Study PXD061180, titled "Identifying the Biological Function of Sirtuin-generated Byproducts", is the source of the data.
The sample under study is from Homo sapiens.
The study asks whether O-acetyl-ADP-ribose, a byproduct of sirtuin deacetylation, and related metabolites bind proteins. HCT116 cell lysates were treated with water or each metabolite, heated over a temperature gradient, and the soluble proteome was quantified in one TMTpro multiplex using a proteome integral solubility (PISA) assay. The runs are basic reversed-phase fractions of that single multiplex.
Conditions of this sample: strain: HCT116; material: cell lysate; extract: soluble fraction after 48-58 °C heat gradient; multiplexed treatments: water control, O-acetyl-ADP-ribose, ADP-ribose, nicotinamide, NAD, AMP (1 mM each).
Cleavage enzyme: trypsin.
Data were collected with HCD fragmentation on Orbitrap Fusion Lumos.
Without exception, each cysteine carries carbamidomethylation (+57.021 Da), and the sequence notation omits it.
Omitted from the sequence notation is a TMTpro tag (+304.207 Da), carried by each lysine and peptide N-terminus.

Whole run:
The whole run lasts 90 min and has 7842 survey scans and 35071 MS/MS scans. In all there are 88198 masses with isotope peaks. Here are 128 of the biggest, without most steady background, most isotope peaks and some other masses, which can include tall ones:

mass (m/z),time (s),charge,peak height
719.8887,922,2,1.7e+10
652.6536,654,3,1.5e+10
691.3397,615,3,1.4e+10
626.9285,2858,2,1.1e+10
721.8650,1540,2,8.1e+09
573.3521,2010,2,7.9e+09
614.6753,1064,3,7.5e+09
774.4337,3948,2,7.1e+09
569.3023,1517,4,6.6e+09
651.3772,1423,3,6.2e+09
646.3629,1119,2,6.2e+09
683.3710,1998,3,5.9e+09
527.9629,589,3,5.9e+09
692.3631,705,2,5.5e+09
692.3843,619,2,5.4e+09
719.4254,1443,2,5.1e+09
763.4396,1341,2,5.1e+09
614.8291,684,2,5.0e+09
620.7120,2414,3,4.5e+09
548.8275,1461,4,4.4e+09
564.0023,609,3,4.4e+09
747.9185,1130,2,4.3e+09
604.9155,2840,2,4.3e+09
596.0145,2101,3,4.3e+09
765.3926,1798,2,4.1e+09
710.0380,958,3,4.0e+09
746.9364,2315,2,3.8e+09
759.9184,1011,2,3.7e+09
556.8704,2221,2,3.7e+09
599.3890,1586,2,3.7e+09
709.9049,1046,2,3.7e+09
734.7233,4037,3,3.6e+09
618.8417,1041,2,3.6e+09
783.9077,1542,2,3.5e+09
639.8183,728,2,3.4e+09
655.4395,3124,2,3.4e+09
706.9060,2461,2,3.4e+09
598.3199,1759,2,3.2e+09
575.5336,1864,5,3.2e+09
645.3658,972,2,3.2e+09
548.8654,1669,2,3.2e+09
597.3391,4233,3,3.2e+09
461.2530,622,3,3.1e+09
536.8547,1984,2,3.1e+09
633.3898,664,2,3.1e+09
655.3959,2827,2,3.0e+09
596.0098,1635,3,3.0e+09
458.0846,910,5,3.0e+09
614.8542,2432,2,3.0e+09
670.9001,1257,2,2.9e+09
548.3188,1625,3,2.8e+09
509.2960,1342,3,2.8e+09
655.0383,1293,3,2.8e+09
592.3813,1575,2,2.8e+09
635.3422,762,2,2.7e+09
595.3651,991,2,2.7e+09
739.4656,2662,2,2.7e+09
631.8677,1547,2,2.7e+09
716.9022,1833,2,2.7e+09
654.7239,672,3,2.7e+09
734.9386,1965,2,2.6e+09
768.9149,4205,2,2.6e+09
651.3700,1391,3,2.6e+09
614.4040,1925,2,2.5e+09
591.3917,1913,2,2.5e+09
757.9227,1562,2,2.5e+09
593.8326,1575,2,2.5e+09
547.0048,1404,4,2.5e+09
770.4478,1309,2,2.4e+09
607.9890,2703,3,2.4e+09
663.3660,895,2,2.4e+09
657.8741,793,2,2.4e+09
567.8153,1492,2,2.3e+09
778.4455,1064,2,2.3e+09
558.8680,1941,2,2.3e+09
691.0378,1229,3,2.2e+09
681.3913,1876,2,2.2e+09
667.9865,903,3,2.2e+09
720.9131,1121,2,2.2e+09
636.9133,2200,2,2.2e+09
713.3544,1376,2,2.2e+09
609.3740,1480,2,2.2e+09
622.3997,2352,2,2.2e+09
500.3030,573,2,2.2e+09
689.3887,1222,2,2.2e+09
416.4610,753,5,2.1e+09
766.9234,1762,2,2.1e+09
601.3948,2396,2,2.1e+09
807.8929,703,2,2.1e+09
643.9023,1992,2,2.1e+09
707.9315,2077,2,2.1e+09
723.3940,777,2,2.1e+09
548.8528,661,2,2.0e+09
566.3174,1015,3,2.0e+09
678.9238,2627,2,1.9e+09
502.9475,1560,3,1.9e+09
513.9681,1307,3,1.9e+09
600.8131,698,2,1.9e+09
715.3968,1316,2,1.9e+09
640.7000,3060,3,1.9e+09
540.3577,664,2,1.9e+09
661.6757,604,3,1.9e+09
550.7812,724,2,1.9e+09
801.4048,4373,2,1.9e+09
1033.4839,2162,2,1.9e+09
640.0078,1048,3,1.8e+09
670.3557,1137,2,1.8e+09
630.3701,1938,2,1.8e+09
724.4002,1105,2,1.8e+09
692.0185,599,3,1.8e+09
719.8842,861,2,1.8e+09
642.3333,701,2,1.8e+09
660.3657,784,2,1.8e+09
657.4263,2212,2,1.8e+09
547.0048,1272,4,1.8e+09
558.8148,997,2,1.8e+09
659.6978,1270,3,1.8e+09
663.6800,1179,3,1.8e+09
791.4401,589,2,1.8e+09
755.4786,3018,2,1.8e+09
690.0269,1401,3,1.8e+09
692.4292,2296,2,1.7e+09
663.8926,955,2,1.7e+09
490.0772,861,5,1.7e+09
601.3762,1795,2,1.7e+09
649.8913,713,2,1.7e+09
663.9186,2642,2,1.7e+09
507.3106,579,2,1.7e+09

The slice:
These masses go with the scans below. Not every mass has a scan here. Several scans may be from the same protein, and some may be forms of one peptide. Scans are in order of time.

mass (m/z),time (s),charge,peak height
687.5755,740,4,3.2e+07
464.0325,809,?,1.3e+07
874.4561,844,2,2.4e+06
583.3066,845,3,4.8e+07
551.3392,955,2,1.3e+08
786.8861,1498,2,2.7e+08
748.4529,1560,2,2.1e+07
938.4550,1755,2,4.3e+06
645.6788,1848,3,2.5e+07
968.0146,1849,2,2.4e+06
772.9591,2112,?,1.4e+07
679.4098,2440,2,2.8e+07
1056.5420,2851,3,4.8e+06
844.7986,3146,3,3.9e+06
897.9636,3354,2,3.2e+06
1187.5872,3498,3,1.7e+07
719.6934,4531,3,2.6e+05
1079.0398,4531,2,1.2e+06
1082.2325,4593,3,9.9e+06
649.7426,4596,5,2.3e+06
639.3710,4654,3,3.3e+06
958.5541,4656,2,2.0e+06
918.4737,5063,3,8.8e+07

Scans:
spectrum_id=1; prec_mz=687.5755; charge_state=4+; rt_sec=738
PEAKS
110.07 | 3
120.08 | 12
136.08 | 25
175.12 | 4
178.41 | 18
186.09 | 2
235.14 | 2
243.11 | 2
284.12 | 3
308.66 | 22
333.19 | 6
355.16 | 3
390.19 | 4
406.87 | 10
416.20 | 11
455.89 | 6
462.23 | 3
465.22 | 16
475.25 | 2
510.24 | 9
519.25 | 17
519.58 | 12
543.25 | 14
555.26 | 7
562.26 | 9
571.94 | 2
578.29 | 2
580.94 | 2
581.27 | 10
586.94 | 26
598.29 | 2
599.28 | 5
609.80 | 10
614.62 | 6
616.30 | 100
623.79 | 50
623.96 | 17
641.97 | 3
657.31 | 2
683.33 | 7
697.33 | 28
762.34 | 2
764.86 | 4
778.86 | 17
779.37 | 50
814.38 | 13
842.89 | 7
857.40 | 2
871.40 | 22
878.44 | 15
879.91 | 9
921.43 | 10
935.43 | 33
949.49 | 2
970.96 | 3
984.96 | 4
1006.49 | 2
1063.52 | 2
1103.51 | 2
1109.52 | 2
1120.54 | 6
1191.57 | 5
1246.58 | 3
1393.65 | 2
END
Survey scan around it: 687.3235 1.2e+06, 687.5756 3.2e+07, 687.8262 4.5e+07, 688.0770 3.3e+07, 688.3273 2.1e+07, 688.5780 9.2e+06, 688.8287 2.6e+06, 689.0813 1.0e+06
Best hit: TREEECHFYAGGQVYPGEASR
Match confidence: 0.99
Alternative assignments: none
Interpreted peaks:
- immonium H, 110.07
- immonium F, 120.08
- immonium Y, 136.08
- y1, 175.12
- internal-GQ, 186.09
- internal-GGQ, 243.11
- internal-PGE, 284.12
- y6++, 308.66
- y3, 333.19
- internal-PGEA, 355.16
- y7++, 390.19
- b7+++, 416.20
- y4, 462.23
- b8+++, 465.22
- b5++, 475.25
- y5, 519.25
- b9+++, 519.58
- b10+++, 543.25
- b6++, 555.26
- b11+++, 562.26
- b12+++, 581.27
- y6-H2O, 598.29
- y6-NH3, 599.28
- y6, 616.30
- b7++, 623.79
- b13+++, 623.96
- b8++, 697.33
- y7-NH3, 762.34
- b9++, 778.86
- y7, 779.37
- b10++, 814.38
- b11++, 842.89
- b12++, 871.40
- y8, 878.44
- b13++, 935.43
- b5, 949.49
- b14++, 984.96
- y9, 1006.49
- y10, 1063.52
- y11-NH3, 1103.51
- b6, 1109.52
- y11, 1120.54
- y12, 1191.57
- b7, 1246.58
- b8, 1393.65

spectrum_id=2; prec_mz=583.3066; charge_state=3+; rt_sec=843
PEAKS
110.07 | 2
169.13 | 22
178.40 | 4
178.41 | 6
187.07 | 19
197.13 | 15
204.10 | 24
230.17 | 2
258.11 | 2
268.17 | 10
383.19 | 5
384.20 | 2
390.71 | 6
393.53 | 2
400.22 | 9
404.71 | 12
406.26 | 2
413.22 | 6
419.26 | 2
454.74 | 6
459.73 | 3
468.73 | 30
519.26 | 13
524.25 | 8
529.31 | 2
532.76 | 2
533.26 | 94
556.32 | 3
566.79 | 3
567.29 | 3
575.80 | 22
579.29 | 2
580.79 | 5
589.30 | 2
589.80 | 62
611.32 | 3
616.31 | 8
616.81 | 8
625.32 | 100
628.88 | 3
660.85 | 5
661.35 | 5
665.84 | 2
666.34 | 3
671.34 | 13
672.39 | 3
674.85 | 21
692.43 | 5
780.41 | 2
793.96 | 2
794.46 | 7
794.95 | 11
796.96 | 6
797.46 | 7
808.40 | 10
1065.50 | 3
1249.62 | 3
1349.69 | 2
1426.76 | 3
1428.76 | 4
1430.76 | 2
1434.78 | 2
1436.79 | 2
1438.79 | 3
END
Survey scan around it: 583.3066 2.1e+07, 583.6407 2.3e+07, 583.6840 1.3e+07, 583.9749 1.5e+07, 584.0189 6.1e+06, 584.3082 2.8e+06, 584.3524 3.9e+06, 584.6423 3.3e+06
Best hit: NHDHQEIAVPVAN
Match confidence: 0.99
Alternative assignments: none
Interpreted peaks:
- immonium H, 110.07
- internal-VP-CO, 169.13
- y2-NH3, 187.07
- internal-VP, 197.13
- y2, 204.10
- internal-QE, 258.11
- internal-AVP, 268.17
- y4-NH3, 383.19
- y4, 400.22
- b4++, 404.71
- b1, 419.26
- b5-H2O++, 459.73
- b5++, 468.73
- b6-H2O++, 524.25
- b6++, 533.26
- b2, 556.32
- b7-H2O++, 580.79
- b7++, 589.80
- b8-H2O++, 616.31
- b8-NH3++, 616.81
- b8++, 625.32
- b9-H2O++, 665.84
- b9-NH3++, 666.34
- b3, 671.34
- b9++, 674.85
- a4, 780.41
- b4, 808.40
- b6, 1065.50
- b8, 1249.62

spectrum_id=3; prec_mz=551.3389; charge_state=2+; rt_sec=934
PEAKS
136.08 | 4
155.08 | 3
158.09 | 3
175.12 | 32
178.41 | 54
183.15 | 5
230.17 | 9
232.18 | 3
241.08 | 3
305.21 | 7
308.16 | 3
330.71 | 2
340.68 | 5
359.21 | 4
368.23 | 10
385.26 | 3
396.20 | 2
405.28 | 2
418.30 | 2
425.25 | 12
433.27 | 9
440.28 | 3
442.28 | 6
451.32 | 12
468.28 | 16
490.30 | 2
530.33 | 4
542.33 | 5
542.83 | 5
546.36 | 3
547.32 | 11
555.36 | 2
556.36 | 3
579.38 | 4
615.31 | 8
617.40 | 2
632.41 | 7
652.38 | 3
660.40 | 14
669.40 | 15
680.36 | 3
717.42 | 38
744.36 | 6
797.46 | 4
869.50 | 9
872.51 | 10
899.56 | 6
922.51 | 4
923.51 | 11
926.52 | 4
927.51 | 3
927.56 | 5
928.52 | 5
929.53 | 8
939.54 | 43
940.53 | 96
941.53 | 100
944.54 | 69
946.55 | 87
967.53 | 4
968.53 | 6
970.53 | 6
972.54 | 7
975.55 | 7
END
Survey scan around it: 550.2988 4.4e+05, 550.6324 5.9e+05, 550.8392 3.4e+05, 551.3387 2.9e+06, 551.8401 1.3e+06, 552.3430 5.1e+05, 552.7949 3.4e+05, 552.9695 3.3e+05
Best hit: QGGLGPIR
Match confidence: 0.99
Alternative assignments: none
Interpreted peaks:
- y1-NH3, 158.09
- y1, 175.12
- tag ion, 305.21
- y3-NH3, 368.23
- y3, 385.26
- a1, 405.28
- y4-NH3, 425.25
- b1, 433.27
- y4, 442.28
- b2, 490.30
- p-H2O++, 542.33
- p-NH3++, 542.83
- b3, 547.32
- y5, 555.36
- a4, 632.41
- y7-NH3, 652.38
- b4, 660.40
- y7, 669.40
- b5, 717.42
- a7, 899.56
- b7, 927.56

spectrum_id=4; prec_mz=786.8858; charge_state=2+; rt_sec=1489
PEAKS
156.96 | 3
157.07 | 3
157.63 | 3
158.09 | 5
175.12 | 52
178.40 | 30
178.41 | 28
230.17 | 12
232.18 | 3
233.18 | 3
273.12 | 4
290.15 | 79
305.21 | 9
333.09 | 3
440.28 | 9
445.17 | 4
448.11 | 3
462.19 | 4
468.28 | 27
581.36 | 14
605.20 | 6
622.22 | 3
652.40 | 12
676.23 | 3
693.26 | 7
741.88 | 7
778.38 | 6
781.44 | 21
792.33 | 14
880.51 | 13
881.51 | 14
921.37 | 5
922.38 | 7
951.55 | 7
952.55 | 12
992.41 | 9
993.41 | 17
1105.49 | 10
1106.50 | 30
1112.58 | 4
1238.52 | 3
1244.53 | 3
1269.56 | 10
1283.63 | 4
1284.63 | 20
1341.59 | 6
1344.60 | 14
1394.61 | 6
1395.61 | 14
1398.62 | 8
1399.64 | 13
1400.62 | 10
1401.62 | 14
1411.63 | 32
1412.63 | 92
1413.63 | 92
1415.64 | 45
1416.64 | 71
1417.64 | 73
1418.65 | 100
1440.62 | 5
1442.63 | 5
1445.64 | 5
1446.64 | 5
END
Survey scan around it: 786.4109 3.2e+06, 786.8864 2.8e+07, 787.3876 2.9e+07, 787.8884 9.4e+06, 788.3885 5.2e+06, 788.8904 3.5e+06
Best hit: YLAEVACGDDR
Match confidence: 0.99
Alternative assignments: none
Interpreted peaks:
- y1-NH3, 158.09
- y1, 175.12
- y2-NH3, 273.12
- y2, 290.15
- tag ion, 305.21
- internal-CGD, 333.09
- a1, 440.28
- y4-NH3, 445.17
- internal-CGDD, 448.11
- y4, 462.19
- b1, 468.28
- b2, 581.36
- y5-NH3, 605.20
- y5, 622.22
- b3, 652.40
- y6-NH3, 676.23
- y6, 693.26
- b4, 781.44
- y7, 792.33
- b5, 880.51
- b5 iso1, 881.51
- y8, 921.37
- b6, 951.55
- y9, 992.41
- y10, 1105.49
- b9, 1283.63

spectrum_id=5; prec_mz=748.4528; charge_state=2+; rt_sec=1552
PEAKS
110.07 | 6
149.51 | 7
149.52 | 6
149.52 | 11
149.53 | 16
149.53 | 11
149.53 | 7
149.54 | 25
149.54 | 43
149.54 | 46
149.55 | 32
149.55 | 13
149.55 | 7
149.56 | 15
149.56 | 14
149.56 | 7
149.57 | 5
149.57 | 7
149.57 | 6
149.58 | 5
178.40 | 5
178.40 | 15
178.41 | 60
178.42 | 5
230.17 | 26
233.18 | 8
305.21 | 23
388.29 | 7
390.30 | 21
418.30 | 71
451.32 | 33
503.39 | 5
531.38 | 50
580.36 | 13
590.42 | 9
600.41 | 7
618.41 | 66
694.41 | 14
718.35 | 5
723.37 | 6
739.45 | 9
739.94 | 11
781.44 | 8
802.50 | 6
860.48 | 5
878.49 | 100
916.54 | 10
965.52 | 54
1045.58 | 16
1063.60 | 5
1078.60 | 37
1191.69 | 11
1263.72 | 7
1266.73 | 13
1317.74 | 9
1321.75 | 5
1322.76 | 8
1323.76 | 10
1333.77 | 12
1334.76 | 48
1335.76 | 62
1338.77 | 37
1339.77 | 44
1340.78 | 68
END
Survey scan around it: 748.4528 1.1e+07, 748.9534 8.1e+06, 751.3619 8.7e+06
Best hit: LLSPSNEK
Match confidence: 0.99
Alternative assignments: none
Interpreted peaks:
- tag ion, 305.21
- a1, 390.30
- b1, 418.30
- y1, 451.32
- a2, 503.39
- b2, 531.38
- y2, 580.36
- a3, 590.42
- b3-H2O, 600.41
- b3, 618.41
- y3, 694.41
- p-H2O++, 739.45
- p-NH3++, 739.94
- y4, 781.44
- b5, 802.50
- y5-H2O, 860.48
- y5, 878.49
- b6, 916.54
- y6, 965.52
- b7, 1045.58
- y7, 1078.60

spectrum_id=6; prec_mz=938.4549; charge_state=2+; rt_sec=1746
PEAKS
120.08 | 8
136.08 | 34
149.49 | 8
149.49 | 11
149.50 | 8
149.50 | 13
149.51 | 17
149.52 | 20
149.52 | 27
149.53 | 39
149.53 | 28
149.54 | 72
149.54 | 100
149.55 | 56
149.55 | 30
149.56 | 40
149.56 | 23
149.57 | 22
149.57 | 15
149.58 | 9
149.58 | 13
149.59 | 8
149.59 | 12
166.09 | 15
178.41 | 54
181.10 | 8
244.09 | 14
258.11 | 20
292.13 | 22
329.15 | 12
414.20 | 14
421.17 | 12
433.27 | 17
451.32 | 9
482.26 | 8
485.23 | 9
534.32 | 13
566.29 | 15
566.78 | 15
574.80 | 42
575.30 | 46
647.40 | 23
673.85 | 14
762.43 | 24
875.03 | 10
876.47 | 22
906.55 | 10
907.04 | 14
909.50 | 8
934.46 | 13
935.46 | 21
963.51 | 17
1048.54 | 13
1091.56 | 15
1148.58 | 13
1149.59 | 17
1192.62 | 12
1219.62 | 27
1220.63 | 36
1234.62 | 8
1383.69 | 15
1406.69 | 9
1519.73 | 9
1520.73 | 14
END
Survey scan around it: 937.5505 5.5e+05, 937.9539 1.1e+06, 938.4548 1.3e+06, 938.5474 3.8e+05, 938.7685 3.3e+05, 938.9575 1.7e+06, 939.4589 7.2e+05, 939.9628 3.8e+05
Best hit: QTIDNSQGAYQEAF
Match confidence: 0.99
Alternative assignments: none
Interpreted peaks:
- immonium F, 120.08
- immonium Y, 136.08
- y1, 166.09
- b1, 433.27
- b2, 534.32
- b3, 647.40
- b4, 762.43
- b5, 876.47
- b6, 963.51
- b7, 1091.56
- b8, 1148.58
- b8 iso1, 1149.59
- b9, 1219.62
- b9 iso1, 1220.63

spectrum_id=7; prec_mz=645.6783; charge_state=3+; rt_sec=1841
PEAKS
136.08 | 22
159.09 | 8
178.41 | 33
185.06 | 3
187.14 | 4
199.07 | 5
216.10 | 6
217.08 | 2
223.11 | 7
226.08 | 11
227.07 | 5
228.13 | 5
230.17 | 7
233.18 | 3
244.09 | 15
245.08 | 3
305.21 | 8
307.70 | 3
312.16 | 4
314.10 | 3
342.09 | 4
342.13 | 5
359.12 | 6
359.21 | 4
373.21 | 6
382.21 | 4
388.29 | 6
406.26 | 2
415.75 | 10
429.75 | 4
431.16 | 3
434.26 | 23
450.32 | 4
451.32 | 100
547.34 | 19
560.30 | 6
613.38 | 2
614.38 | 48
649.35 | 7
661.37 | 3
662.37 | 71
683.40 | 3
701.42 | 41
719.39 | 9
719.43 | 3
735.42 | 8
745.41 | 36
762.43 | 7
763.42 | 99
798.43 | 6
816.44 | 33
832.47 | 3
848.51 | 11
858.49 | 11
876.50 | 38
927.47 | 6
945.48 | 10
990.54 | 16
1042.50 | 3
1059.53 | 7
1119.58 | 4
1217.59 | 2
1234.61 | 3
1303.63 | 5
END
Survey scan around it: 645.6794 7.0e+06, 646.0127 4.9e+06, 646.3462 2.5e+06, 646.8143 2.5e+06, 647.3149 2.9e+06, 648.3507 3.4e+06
Best hit: ELDTLNEDSYK
Match confidence: 0.99
Alternative assignments: none
Interpreted peaks:
- immonium Y, 136.08
- internal-DT-H2O, 199.07
- internal-NE-CO, 216.10
- internal-DT, 217.08
- internal-NE-H2O, 226.08
- internal-ED-H2O, 227.07
- internal-LN, 228.13
- internal-NE, 244.09
- internal-ED, 245.08
- tag ion, 305.21
- y2++, 307.70
- internal-NED, 359.12
- a1, 406.26
- b1, 434.26
- y1, 451.32
- b2, 547.34
- y2, 614.38
- b3, 662.37
- y3-H2O, 683.40
- y3, 701.42
- a4, 735.42
- b4-H2O, 745.41
- b4, 763.42
- y4-H2O, 798.43
- y4, 816.44
- a5, 848.51
- b5-H2O, 858.49
- b5, 876.50
- y5-H2O, 927.47
- y5, 945.48
- b6, 990.54
- y6-NH3, 1042.50
- y6, 1059.53
- b7, 1119.58
- b8-NH3, 1217.59
- b8, 1234.61
- b9-H2O, 1303.63

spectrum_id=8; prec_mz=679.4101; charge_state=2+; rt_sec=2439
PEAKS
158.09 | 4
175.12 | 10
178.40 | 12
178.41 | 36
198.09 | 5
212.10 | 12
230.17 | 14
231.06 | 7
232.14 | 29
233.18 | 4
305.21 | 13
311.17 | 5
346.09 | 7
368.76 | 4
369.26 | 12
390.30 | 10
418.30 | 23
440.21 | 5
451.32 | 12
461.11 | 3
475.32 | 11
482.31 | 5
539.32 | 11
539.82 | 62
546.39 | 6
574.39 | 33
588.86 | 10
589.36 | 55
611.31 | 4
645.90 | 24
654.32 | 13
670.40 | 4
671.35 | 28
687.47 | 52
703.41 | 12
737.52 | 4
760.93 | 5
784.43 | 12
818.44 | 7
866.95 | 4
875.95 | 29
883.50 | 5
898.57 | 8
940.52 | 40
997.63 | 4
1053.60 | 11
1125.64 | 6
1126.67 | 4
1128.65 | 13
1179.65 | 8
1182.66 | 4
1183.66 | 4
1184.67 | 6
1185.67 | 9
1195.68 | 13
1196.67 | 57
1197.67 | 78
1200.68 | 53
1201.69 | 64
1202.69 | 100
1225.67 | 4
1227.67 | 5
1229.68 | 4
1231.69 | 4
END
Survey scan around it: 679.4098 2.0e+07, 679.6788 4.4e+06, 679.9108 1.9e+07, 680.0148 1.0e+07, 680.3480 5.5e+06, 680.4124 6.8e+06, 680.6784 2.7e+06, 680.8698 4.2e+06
Best hit: LGVIPNVEGR
Match confidence: 0.99
Alternative assignments: none
Interpreted peaks:
- y1-NH3, 158.09
- y1, 175.12
- y2, 232.14
- tag ion, 305.21
- internal-PNV, 311.17
- a1, 390.30
- b1, 418.30
- internal-PNVE, 440.21
- b2, 475.32
- a3, 546.39
- b3, 574.39
- y6-NH3, 654.32
- p-H2O++, 670.40
- y6, 671.35
- b4, 687.47
- y7, 784.43
- y8, 883.50
- b6, 898.57
- y9, 940.52
- b7, 997.63
- b8, 1126.67

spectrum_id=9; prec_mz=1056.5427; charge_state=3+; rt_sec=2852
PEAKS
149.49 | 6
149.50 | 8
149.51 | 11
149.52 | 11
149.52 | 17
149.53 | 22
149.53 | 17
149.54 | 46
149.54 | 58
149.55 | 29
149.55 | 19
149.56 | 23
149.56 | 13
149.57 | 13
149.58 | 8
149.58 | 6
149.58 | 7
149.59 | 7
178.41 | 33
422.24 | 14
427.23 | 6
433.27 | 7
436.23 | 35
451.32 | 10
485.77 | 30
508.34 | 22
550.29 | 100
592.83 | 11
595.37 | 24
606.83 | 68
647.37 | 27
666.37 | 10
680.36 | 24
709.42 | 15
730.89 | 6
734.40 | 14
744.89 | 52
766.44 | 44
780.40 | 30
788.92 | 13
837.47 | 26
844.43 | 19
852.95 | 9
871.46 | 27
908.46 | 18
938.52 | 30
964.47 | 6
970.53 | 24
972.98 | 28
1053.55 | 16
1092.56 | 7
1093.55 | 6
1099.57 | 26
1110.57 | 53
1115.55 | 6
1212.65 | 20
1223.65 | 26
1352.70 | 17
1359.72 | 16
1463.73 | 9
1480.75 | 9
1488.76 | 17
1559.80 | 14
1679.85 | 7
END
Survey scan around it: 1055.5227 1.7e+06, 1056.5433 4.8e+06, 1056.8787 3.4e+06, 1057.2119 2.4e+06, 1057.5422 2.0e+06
Best hit: QVDSHVELFEAQQELGDTAGNSGK
Match confidence: 0.99
Alternative assignments: none
Interpreted peaks:
- b5-H2O++, 427.23
- b1, 433.27
- b5++, 436.23
- y1, 451.32
- b6++, 485.77
- y2, 508.34
- b7++, 550.29
- y3, 595.37
- b8++, 606.83
- b3, 647.37
- b9++, 680.36
- y4, 709.42
- b4, 734.40
- b10++, 744.89
- y5, 766.44
- b11++, 780.40
- y6, 837.47
- b12++, 844.43
- b5, 871.46
- b13++, 908.46
- y7, 938.52
- b14-NH3++, 964.47
- b6, 970.53
- b14++, 972.98
- y8, 1053.55
- y9-H2O, 1092.56
- y9-NH3, 1093.55
- b7, 1099.57
- y9, 1110.57
- b17++, 1115.55
- b8, 1212.65
- y10, 1223.65
- y11, 1352.70
- b9, 1359.72
- y12-NH3, 1463.73
- y12, 1480.75
- b10, 1488.76
- b11, 1559.80
- y14, 1679.85

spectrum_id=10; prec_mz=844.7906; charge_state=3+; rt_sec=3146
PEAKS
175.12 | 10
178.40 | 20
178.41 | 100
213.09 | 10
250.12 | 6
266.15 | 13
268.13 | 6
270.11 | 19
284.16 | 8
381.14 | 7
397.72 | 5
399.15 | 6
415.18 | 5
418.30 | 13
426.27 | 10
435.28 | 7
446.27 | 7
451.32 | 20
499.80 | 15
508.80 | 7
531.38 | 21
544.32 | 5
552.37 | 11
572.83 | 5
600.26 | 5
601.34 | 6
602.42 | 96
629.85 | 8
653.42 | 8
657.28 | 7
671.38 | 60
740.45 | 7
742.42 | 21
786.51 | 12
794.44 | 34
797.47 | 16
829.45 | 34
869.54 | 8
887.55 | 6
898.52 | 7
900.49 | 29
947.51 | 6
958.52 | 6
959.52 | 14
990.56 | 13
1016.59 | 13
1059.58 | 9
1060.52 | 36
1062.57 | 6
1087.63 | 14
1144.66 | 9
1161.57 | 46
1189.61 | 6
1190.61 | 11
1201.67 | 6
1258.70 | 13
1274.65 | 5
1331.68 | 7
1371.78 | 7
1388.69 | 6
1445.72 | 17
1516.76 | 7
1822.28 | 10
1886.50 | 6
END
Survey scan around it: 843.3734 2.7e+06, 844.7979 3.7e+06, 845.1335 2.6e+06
Best hit: LLAPSTEAGGGLTCASAPQGTLR
Match confidence: 0.90
Alternative assignments: none
Interpreted peaks:
- y1, 175.12
- internal-PSTE, 415.18
- b1, 418.30
- y4, 446.27
- b2, 531.38
- b3, 602.42
- y6, 671.38
- y7, 742.42
- b5, 786.51
- y8, 829.45
- b6-H2O, 869.54
- b6, 887.55
- y9, 900.49
- b7, 1016.59
- y10, 1060.52
- b8, 1087.63
- b9, 1144.66
- y11, 1161.57
- b10, 1201.67
- b11, 1258.70
- y12, 1274.65
- y13, 1331.68
- b12, 1371.78
- y14, 1388.69
- y15, 1445.72
- y16, 1516.76

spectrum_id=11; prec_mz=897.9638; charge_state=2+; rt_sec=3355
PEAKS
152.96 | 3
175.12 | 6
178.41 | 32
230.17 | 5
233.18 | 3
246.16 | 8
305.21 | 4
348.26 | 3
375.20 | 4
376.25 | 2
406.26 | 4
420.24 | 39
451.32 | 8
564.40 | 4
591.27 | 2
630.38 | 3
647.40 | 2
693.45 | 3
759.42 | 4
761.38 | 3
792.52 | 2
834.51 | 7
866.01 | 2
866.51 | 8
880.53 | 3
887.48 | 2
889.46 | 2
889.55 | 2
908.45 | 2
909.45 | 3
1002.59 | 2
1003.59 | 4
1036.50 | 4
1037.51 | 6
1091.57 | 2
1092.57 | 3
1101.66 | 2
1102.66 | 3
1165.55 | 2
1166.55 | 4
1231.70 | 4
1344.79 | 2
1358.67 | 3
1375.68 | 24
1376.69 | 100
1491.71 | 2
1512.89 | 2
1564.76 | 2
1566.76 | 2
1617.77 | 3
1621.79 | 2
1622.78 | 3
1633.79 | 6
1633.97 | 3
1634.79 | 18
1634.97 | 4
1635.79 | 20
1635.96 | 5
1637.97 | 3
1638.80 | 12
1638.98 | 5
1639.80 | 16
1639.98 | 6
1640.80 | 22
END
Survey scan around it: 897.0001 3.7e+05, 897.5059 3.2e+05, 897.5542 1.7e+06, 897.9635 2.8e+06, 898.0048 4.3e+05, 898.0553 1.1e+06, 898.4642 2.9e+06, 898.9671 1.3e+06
Best hit: DPLEQFGISEEAR
Match confidence: 0.99
Alternative assignments: none
Interpreted peaks:
- y1, 175.12
- y2, 246.16
- tag ion, 305.21
- y3, 375.20
- b1, 420.24
- y5, 591.27
- b3, 630.38
- b4, 759.42
- y7, 761.38
- b5, 887.48
- p-NH3++, 889.46
- y8, 908.45
- y9, 1036.50
- b7, 1091.57
- y10, 1165.55
- y12, 1375.68
Apparently also in the isolation window: TLQNQLVELK (2+, m/z 897.55): y1 451.32, y2 564.40, b3 647.40, y3 693.45, y4 792.52, b6 1002.59, b7 1101.66

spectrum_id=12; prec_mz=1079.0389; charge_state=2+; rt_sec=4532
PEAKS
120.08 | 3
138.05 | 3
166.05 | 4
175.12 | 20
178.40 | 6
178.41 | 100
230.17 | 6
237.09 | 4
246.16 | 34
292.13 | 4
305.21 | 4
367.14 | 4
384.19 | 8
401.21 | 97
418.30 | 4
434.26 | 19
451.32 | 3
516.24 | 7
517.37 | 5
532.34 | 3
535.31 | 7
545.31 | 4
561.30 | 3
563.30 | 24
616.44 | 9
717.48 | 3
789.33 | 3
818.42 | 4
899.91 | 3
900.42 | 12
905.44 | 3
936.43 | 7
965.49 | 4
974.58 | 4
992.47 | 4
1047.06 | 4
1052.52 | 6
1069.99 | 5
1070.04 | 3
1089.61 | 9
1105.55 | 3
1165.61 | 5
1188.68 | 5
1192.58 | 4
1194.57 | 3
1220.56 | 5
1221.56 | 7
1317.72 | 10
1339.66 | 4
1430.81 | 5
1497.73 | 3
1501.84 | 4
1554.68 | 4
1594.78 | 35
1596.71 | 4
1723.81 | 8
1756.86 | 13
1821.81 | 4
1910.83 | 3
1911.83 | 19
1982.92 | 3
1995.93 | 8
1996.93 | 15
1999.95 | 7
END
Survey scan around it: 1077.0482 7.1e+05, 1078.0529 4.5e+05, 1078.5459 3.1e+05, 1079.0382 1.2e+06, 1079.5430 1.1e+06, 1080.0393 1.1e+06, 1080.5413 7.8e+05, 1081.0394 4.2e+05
Best hit: EEPGTFSISFIEDPER
Match confidence: 0.99
Alternative assignments: none
Interpreted peaks:
- immonium F, 120.08
- y1, 175.12
- tag ion, 305.21
- y3-NH3, 384.19
- y3, 401.21
- b1, 434.26
- y4, 516.24
- a2, 535.31
- b2, 563.30
- b5, 818.42
- y7, 905.44
- b6, 965.49
- y8, 992.47
- b7, 1052.52
- p-H2O++, 1070.04
- y9, 1105.55
- b8, 1165.61
- y10, 1192.58
- y11, 1339.66
- y13, 1497.73
- y14, 1594.78
- y15, 1723.81
- b13, 1756.86

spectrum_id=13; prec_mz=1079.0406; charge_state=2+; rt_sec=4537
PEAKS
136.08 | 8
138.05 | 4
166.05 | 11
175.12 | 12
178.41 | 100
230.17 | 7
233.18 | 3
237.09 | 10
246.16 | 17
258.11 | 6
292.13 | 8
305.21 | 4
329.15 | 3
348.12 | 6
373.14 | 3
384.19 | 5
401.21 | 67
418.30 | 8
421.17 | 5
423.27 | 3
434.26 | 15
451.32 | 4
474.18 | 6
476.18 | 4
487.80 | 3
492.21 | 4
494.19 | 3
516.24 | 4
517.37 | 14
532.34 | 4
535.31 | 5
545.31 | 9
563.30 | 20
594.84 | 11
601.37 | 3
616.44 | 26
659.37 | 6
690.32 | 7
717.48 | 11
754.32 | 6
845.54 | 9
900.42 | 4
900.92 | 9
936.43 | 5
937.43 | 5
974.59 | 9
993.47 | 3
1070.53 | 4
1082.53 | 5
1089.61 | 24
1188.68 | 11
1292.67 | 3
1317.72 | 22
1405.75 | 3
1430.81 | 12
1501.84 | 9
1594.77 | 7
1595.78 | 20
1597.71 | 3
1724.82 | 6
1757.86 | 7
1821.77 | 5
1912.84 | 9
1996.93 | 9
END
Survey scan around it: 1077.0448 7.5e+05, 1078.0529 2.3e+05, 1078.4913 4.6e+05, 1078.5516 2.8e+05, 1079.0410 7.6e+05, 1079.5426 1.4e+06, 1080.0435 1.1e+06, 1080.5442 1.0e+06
Same precursor as scan 12 and at about the same time. Shared peaks include scan 12's b1, b2, y1, y3, y4 and y14.
Best hit: EEPGTFSISFIEDPER
Match confidence: 0.90
Alternative assignments: none
Interpreted peaks:
- y1, 175.12
- tag ion, 305.21
- y3-NH3, 384.19
- y3, 401.21
- b1, 434.26
- y4, 516.24
- a2, 535.31
- b2, 563.30
- p-NH3++, 1070.53
- y14, 1594.77

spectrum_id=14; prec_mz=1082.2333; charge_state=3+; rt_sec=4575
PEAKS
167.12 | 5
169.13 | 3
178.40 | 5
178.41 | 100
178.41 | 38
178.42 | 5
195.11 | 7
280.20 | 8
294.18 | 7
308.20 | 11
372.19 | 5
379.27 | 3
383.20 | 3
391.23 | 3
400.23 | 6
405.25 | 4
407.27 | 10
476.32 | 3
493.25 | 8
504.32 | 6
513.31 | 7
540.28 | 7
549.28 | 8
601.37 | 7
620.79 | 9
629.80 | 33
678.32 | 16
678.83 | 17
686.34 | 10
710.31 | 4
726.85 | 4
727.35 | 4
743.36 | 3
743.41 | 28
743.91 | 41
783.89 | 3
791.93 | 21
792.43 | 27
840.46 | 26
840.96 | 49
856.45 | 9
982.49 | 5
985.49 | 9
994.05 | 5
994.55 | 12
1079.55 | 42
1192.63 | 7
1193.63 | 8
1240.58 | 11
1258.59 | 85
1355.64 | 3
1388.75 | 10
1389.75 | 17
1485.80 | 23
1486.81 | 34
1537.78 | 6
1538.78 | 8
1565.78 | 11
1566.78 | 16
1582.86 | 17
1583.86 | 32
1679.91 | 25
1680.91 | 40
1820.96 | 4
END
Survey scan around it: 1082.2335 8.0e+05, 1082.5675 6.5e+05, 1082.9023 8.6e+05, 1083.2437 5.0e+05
Best hit: EDHGLETGDPPLPPPPVLPGPGEELPGAR
Match confidence: 0.99
Alternative assignments: none
Interpreted peaks:
- internal-PP-CO, 167.12
- internal-PP, 195.11
- internal-PPV, 294.18
- internal-PPL, 308.20
- b4++, 372.19
- y4-NH3, 383.20
- internal-PPPV, 391.23
- y4, 400.23
- internal-PPLP, 405.25
- internal-PPVL, 407.27
- b6++, 493.25
- internal-PPPVL, 504.32
- y5, 513.31
- y11++, 540.28
- b2, 549.28
- internal-PPPPVL, 601.37
- b9-H2O++, 620.79
- b9++, 629.80
- b10++, 678.32
- b10++ iso1, 678.83
- b3, 686.34
- b11++, 726.85
- b11++ iso1, 727.35
- b4, 743.36
- y15++, 743.41
- y15++ iso1, 743.91
- y16++, 791.93
- y16++ iso1, 792.43
- y17++, 840.46
- y17++ iso1, 840.96
- b5, 856.45
- y10, 982.49
- b6, 985.49
- y20++, 994.05
- y11, 1079.55
- y12, 1192.63
- y12 iso1, 1193.63
- b9-H2O, 1240.58
- b9, 1258.59
- b10, 1355.64
- y14, 1388.75
- y15, 1485.80
- y15 iso1, 1486.81
- a12, 1537.78
- a12 iso1, 1538.78
- b12, 1565.78
- b12 iso1, 1566.78
- y16, 1582.86
- y17, 1679.91
- y17 iso1, 1680.91

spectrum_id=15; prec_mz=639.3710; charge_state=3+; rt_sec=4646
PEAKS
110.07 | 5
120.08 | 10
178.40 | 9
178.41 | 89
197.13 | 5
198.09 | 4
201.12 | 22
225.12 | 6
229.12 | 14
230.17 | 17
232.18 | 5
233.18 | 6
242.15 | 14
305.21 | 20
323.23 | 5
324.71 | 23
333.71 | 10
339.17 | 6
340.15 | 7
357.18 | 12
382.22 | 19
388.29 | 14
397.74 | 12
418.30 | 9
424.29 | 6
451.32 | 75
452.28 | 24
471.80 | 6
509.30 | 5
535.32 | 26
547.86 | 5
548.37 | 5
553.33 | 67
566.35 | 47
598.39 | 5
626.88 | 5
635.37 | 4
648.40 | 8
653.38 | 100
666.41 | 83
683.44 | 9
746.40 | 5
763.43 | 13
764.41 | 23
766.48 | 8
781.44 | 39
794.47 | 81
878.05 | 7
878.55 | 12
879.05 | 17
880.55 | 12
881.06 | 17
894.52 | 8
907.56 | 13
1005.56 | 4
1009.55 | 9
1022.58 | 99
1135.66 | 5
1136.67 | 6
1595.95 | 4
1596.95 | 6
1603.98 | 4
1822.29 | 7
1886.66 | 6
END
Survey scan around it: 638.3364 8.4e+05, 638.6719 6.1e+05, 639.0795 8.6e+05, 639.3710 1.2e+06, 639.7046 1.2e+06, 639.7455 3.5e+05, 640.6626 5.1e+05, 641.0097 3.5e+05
Best hit: FTLQLDIQSDK
Match confidence: 0.99
Alternative assignments: none
Interpreted peaks:
- immonium F, 120.08
- internal-LD-CO, 201.12
- internal-LD, 229.12
- internal-LQ, 242.15
- tag ion, 305.21
- internal-QLD, 357.18
- y4-H2O++, 382.22
- a1, 424.29
- y1, 451.32
- b1, 452.28
- b2-H2O, 535.32
- b2, 553.33
- y2, 566.35
- y3-H2O, 635.37
- b3-H2O, 648.40
- y3, 653.38
- b3, 666.41
- y4-H2O, 763.43
- y4-NH3, 764.41
- a4, 766.48
- y4, 781.44
- b4, 794.47
- y5, 894.52
- b5, 907.56
- b6-NH3, 1005.56
- y6, 1009.55
- b6, 1022.58
- b7, 1135.66
- b7 iso1, 1136.67

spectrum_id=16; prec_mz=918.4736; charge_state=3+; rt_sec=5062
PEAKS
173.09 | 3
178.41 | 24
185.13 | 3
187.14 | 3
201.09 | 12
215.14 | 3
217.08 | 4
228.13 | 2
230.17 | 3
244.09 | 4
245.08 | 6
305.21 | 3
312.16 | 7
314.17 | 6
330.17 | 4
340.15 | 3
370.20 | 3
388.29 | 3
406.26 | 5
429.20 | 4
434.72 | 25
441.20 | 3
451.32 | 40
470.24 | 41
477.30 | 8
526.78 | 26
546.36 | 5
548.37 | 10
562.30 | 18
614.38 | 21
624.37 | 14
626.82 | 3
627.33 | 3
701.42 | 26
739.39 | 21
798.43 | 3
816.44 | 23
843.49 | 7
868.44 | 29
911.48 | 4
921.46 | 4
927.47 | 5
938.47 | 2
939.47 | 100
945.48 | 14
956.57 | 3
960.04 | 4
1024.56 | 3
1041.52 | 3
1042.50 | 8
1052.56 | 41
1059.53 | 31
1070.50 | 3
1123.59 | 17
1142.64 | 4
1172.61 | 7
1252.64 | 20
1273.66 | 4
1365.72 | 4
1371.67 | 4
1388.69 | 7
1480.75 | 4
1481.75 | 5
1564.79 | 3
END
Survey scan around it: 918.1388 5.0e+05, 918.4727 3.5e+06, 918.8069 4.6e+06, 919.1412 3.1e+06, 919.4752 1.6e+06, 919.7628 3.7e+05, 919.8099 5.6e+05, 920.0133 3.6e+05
Compared with scan 7, this peptide measures about 818.39 Da heavier. The peaks in common include scan 7's y1, y2, y3, y4, y5 and y6. Shifted by that mass: scan 7's b1 to 1252.64 (b9 here), b2 to 1365.72 (b10 here), b3 to 1480.75 (b11 here).
Best hit: TAFDEAIAELDTLNEDSYK
Match confidence: 0.99
Alternative assignments: none
Interpreted peaks:
- internal-EA-CO, 173.09
- internal-AI, 185.13
- internal-TL-CO, 187.14
- internal-EA, 201.09
- internal-TL, 215.14
- internal-DT, 217.08
- internal-LN, 228.13
- internal-NE, 244.09
- internal-DE, 245.08
- tag ion, 305.21
- internal-LDT-H2O, 312.16
- internal-EAI, 314.17
- internal-LDT, 330.17
- b1, 406.26
- internal-DEAI, 429.20
- y1, 451.32
- b2, 477.30
- y2, 614.38
- b3, 624.37
- y3, 701.42
- b4, 739.39
- y4-H2O, 798.43
- y4, 816.44
- b5, 868.44
- a6, 911.48
- b6-H2O, 921.46
- y5-H2O, 927.47
- b6, 939.47
- y5, 945.48
- a7, 1024.56
- y6-H2O, 1041.52
- y6-NH3, 1042.50
- b7, 1052.56
- y6, 1059.53
- b8, 1123.59
- y7, 1172.61
- b9, 1252.64
- y8, 1273.66
- b10, 1365.72
- y9-NH3, 1371.67
- y9, 1388.69
- b11, 1480.75
- b11 iso1, 1481.75

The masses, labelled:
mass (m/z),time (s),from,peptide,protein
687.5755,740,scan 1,TREEECHFYAGGQVYPGEASR,PRDX4
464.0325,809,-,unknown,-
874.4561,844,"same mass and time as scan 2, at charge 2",NHDHQEIAVPVAN,NPM3
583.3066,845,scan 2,NHDHQEIAVPVAN,NPM3
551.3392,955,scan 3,QGGLGPIR,PRDX4
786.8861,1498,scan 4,YLAEVACGDDR,YWHAQ
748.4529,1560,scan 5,LLSPSNEK,USP10
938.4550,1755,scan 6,QTIDNSQGAYQEAF,YWHAQ
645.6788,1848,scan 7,ELDTLNEDSYK,YWHAQ (or a close relative)
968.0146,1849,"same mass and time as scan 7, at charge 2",ELDTLNEDSYK,YWHAQ (or a close relative)
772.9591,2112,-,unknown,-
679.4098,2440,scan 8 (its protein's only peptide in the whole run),LGVIPNVEGR,FDXR (rests on one peptide)
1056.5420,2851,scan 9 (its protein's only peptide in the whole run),QVDSHVELFEAQQELGDTAGNSGK,ING1 (rests on one peptide)
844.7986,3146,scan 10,LLAPSTEAGGGLTCASAPQGTLR,POLR1G
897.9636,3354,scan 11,DPLEQFGISEEAR,PLEKHJ1
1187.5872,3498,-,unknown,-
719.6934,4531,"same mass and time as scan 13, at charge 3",EEPGTFSISFIEDPER,PLEKHJ1
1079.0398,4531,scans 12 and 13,EEPGTFSISFIEDPER,PLEKHJ1
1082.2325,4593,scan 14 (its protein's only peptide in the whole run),EDHGLETGDPPLPPPPVLPGPGEELPGAR,C9orf40 (rests on one peptide)
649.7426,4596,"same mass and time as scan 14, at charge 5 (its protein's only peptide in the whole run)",EDHGLETGDPPLPPPPVLPGPGEELPGAR,C9orf40 (rests on one peptide)
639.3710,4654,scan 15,FTLQLDIQSDK,USP10
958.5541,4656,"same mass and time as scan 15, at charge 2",FTLQLDIQSDK,USP10
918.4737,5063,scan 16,TAFDEAIAELDTLNEDSYK,YWHAQ

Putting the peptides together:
- Scans 1 and 3: 2 peptides of Peroxiredoxin-4 (PRDX4, Q13162). These scans cover residues 46-66 and 166-173 of its 271 residues.
- Scans 4, 6, 7 and 16: 4 peptides of 14-3-3 protein theta (YWHAQ, P27348). These scans cover residues 128-138, 140-153 and 194-212 of its 245 residues. 1 of the peptides could also come from a close relative.
- Scans 5 and 15: 2 peptides of Ubiquitin carboxyl-terminal hydrolase 10 (USP10, Q14694). These scans cover residues 545-552 and 629-639 of its 798 residues.
- Scans 11, 12 and 13: 2 peptides of Pleckstrin homology domain-containing family J member 1 (PLEKHJ1, Q9NW61). These scans cover residues 69-84 and 129-141 of its 149 residues.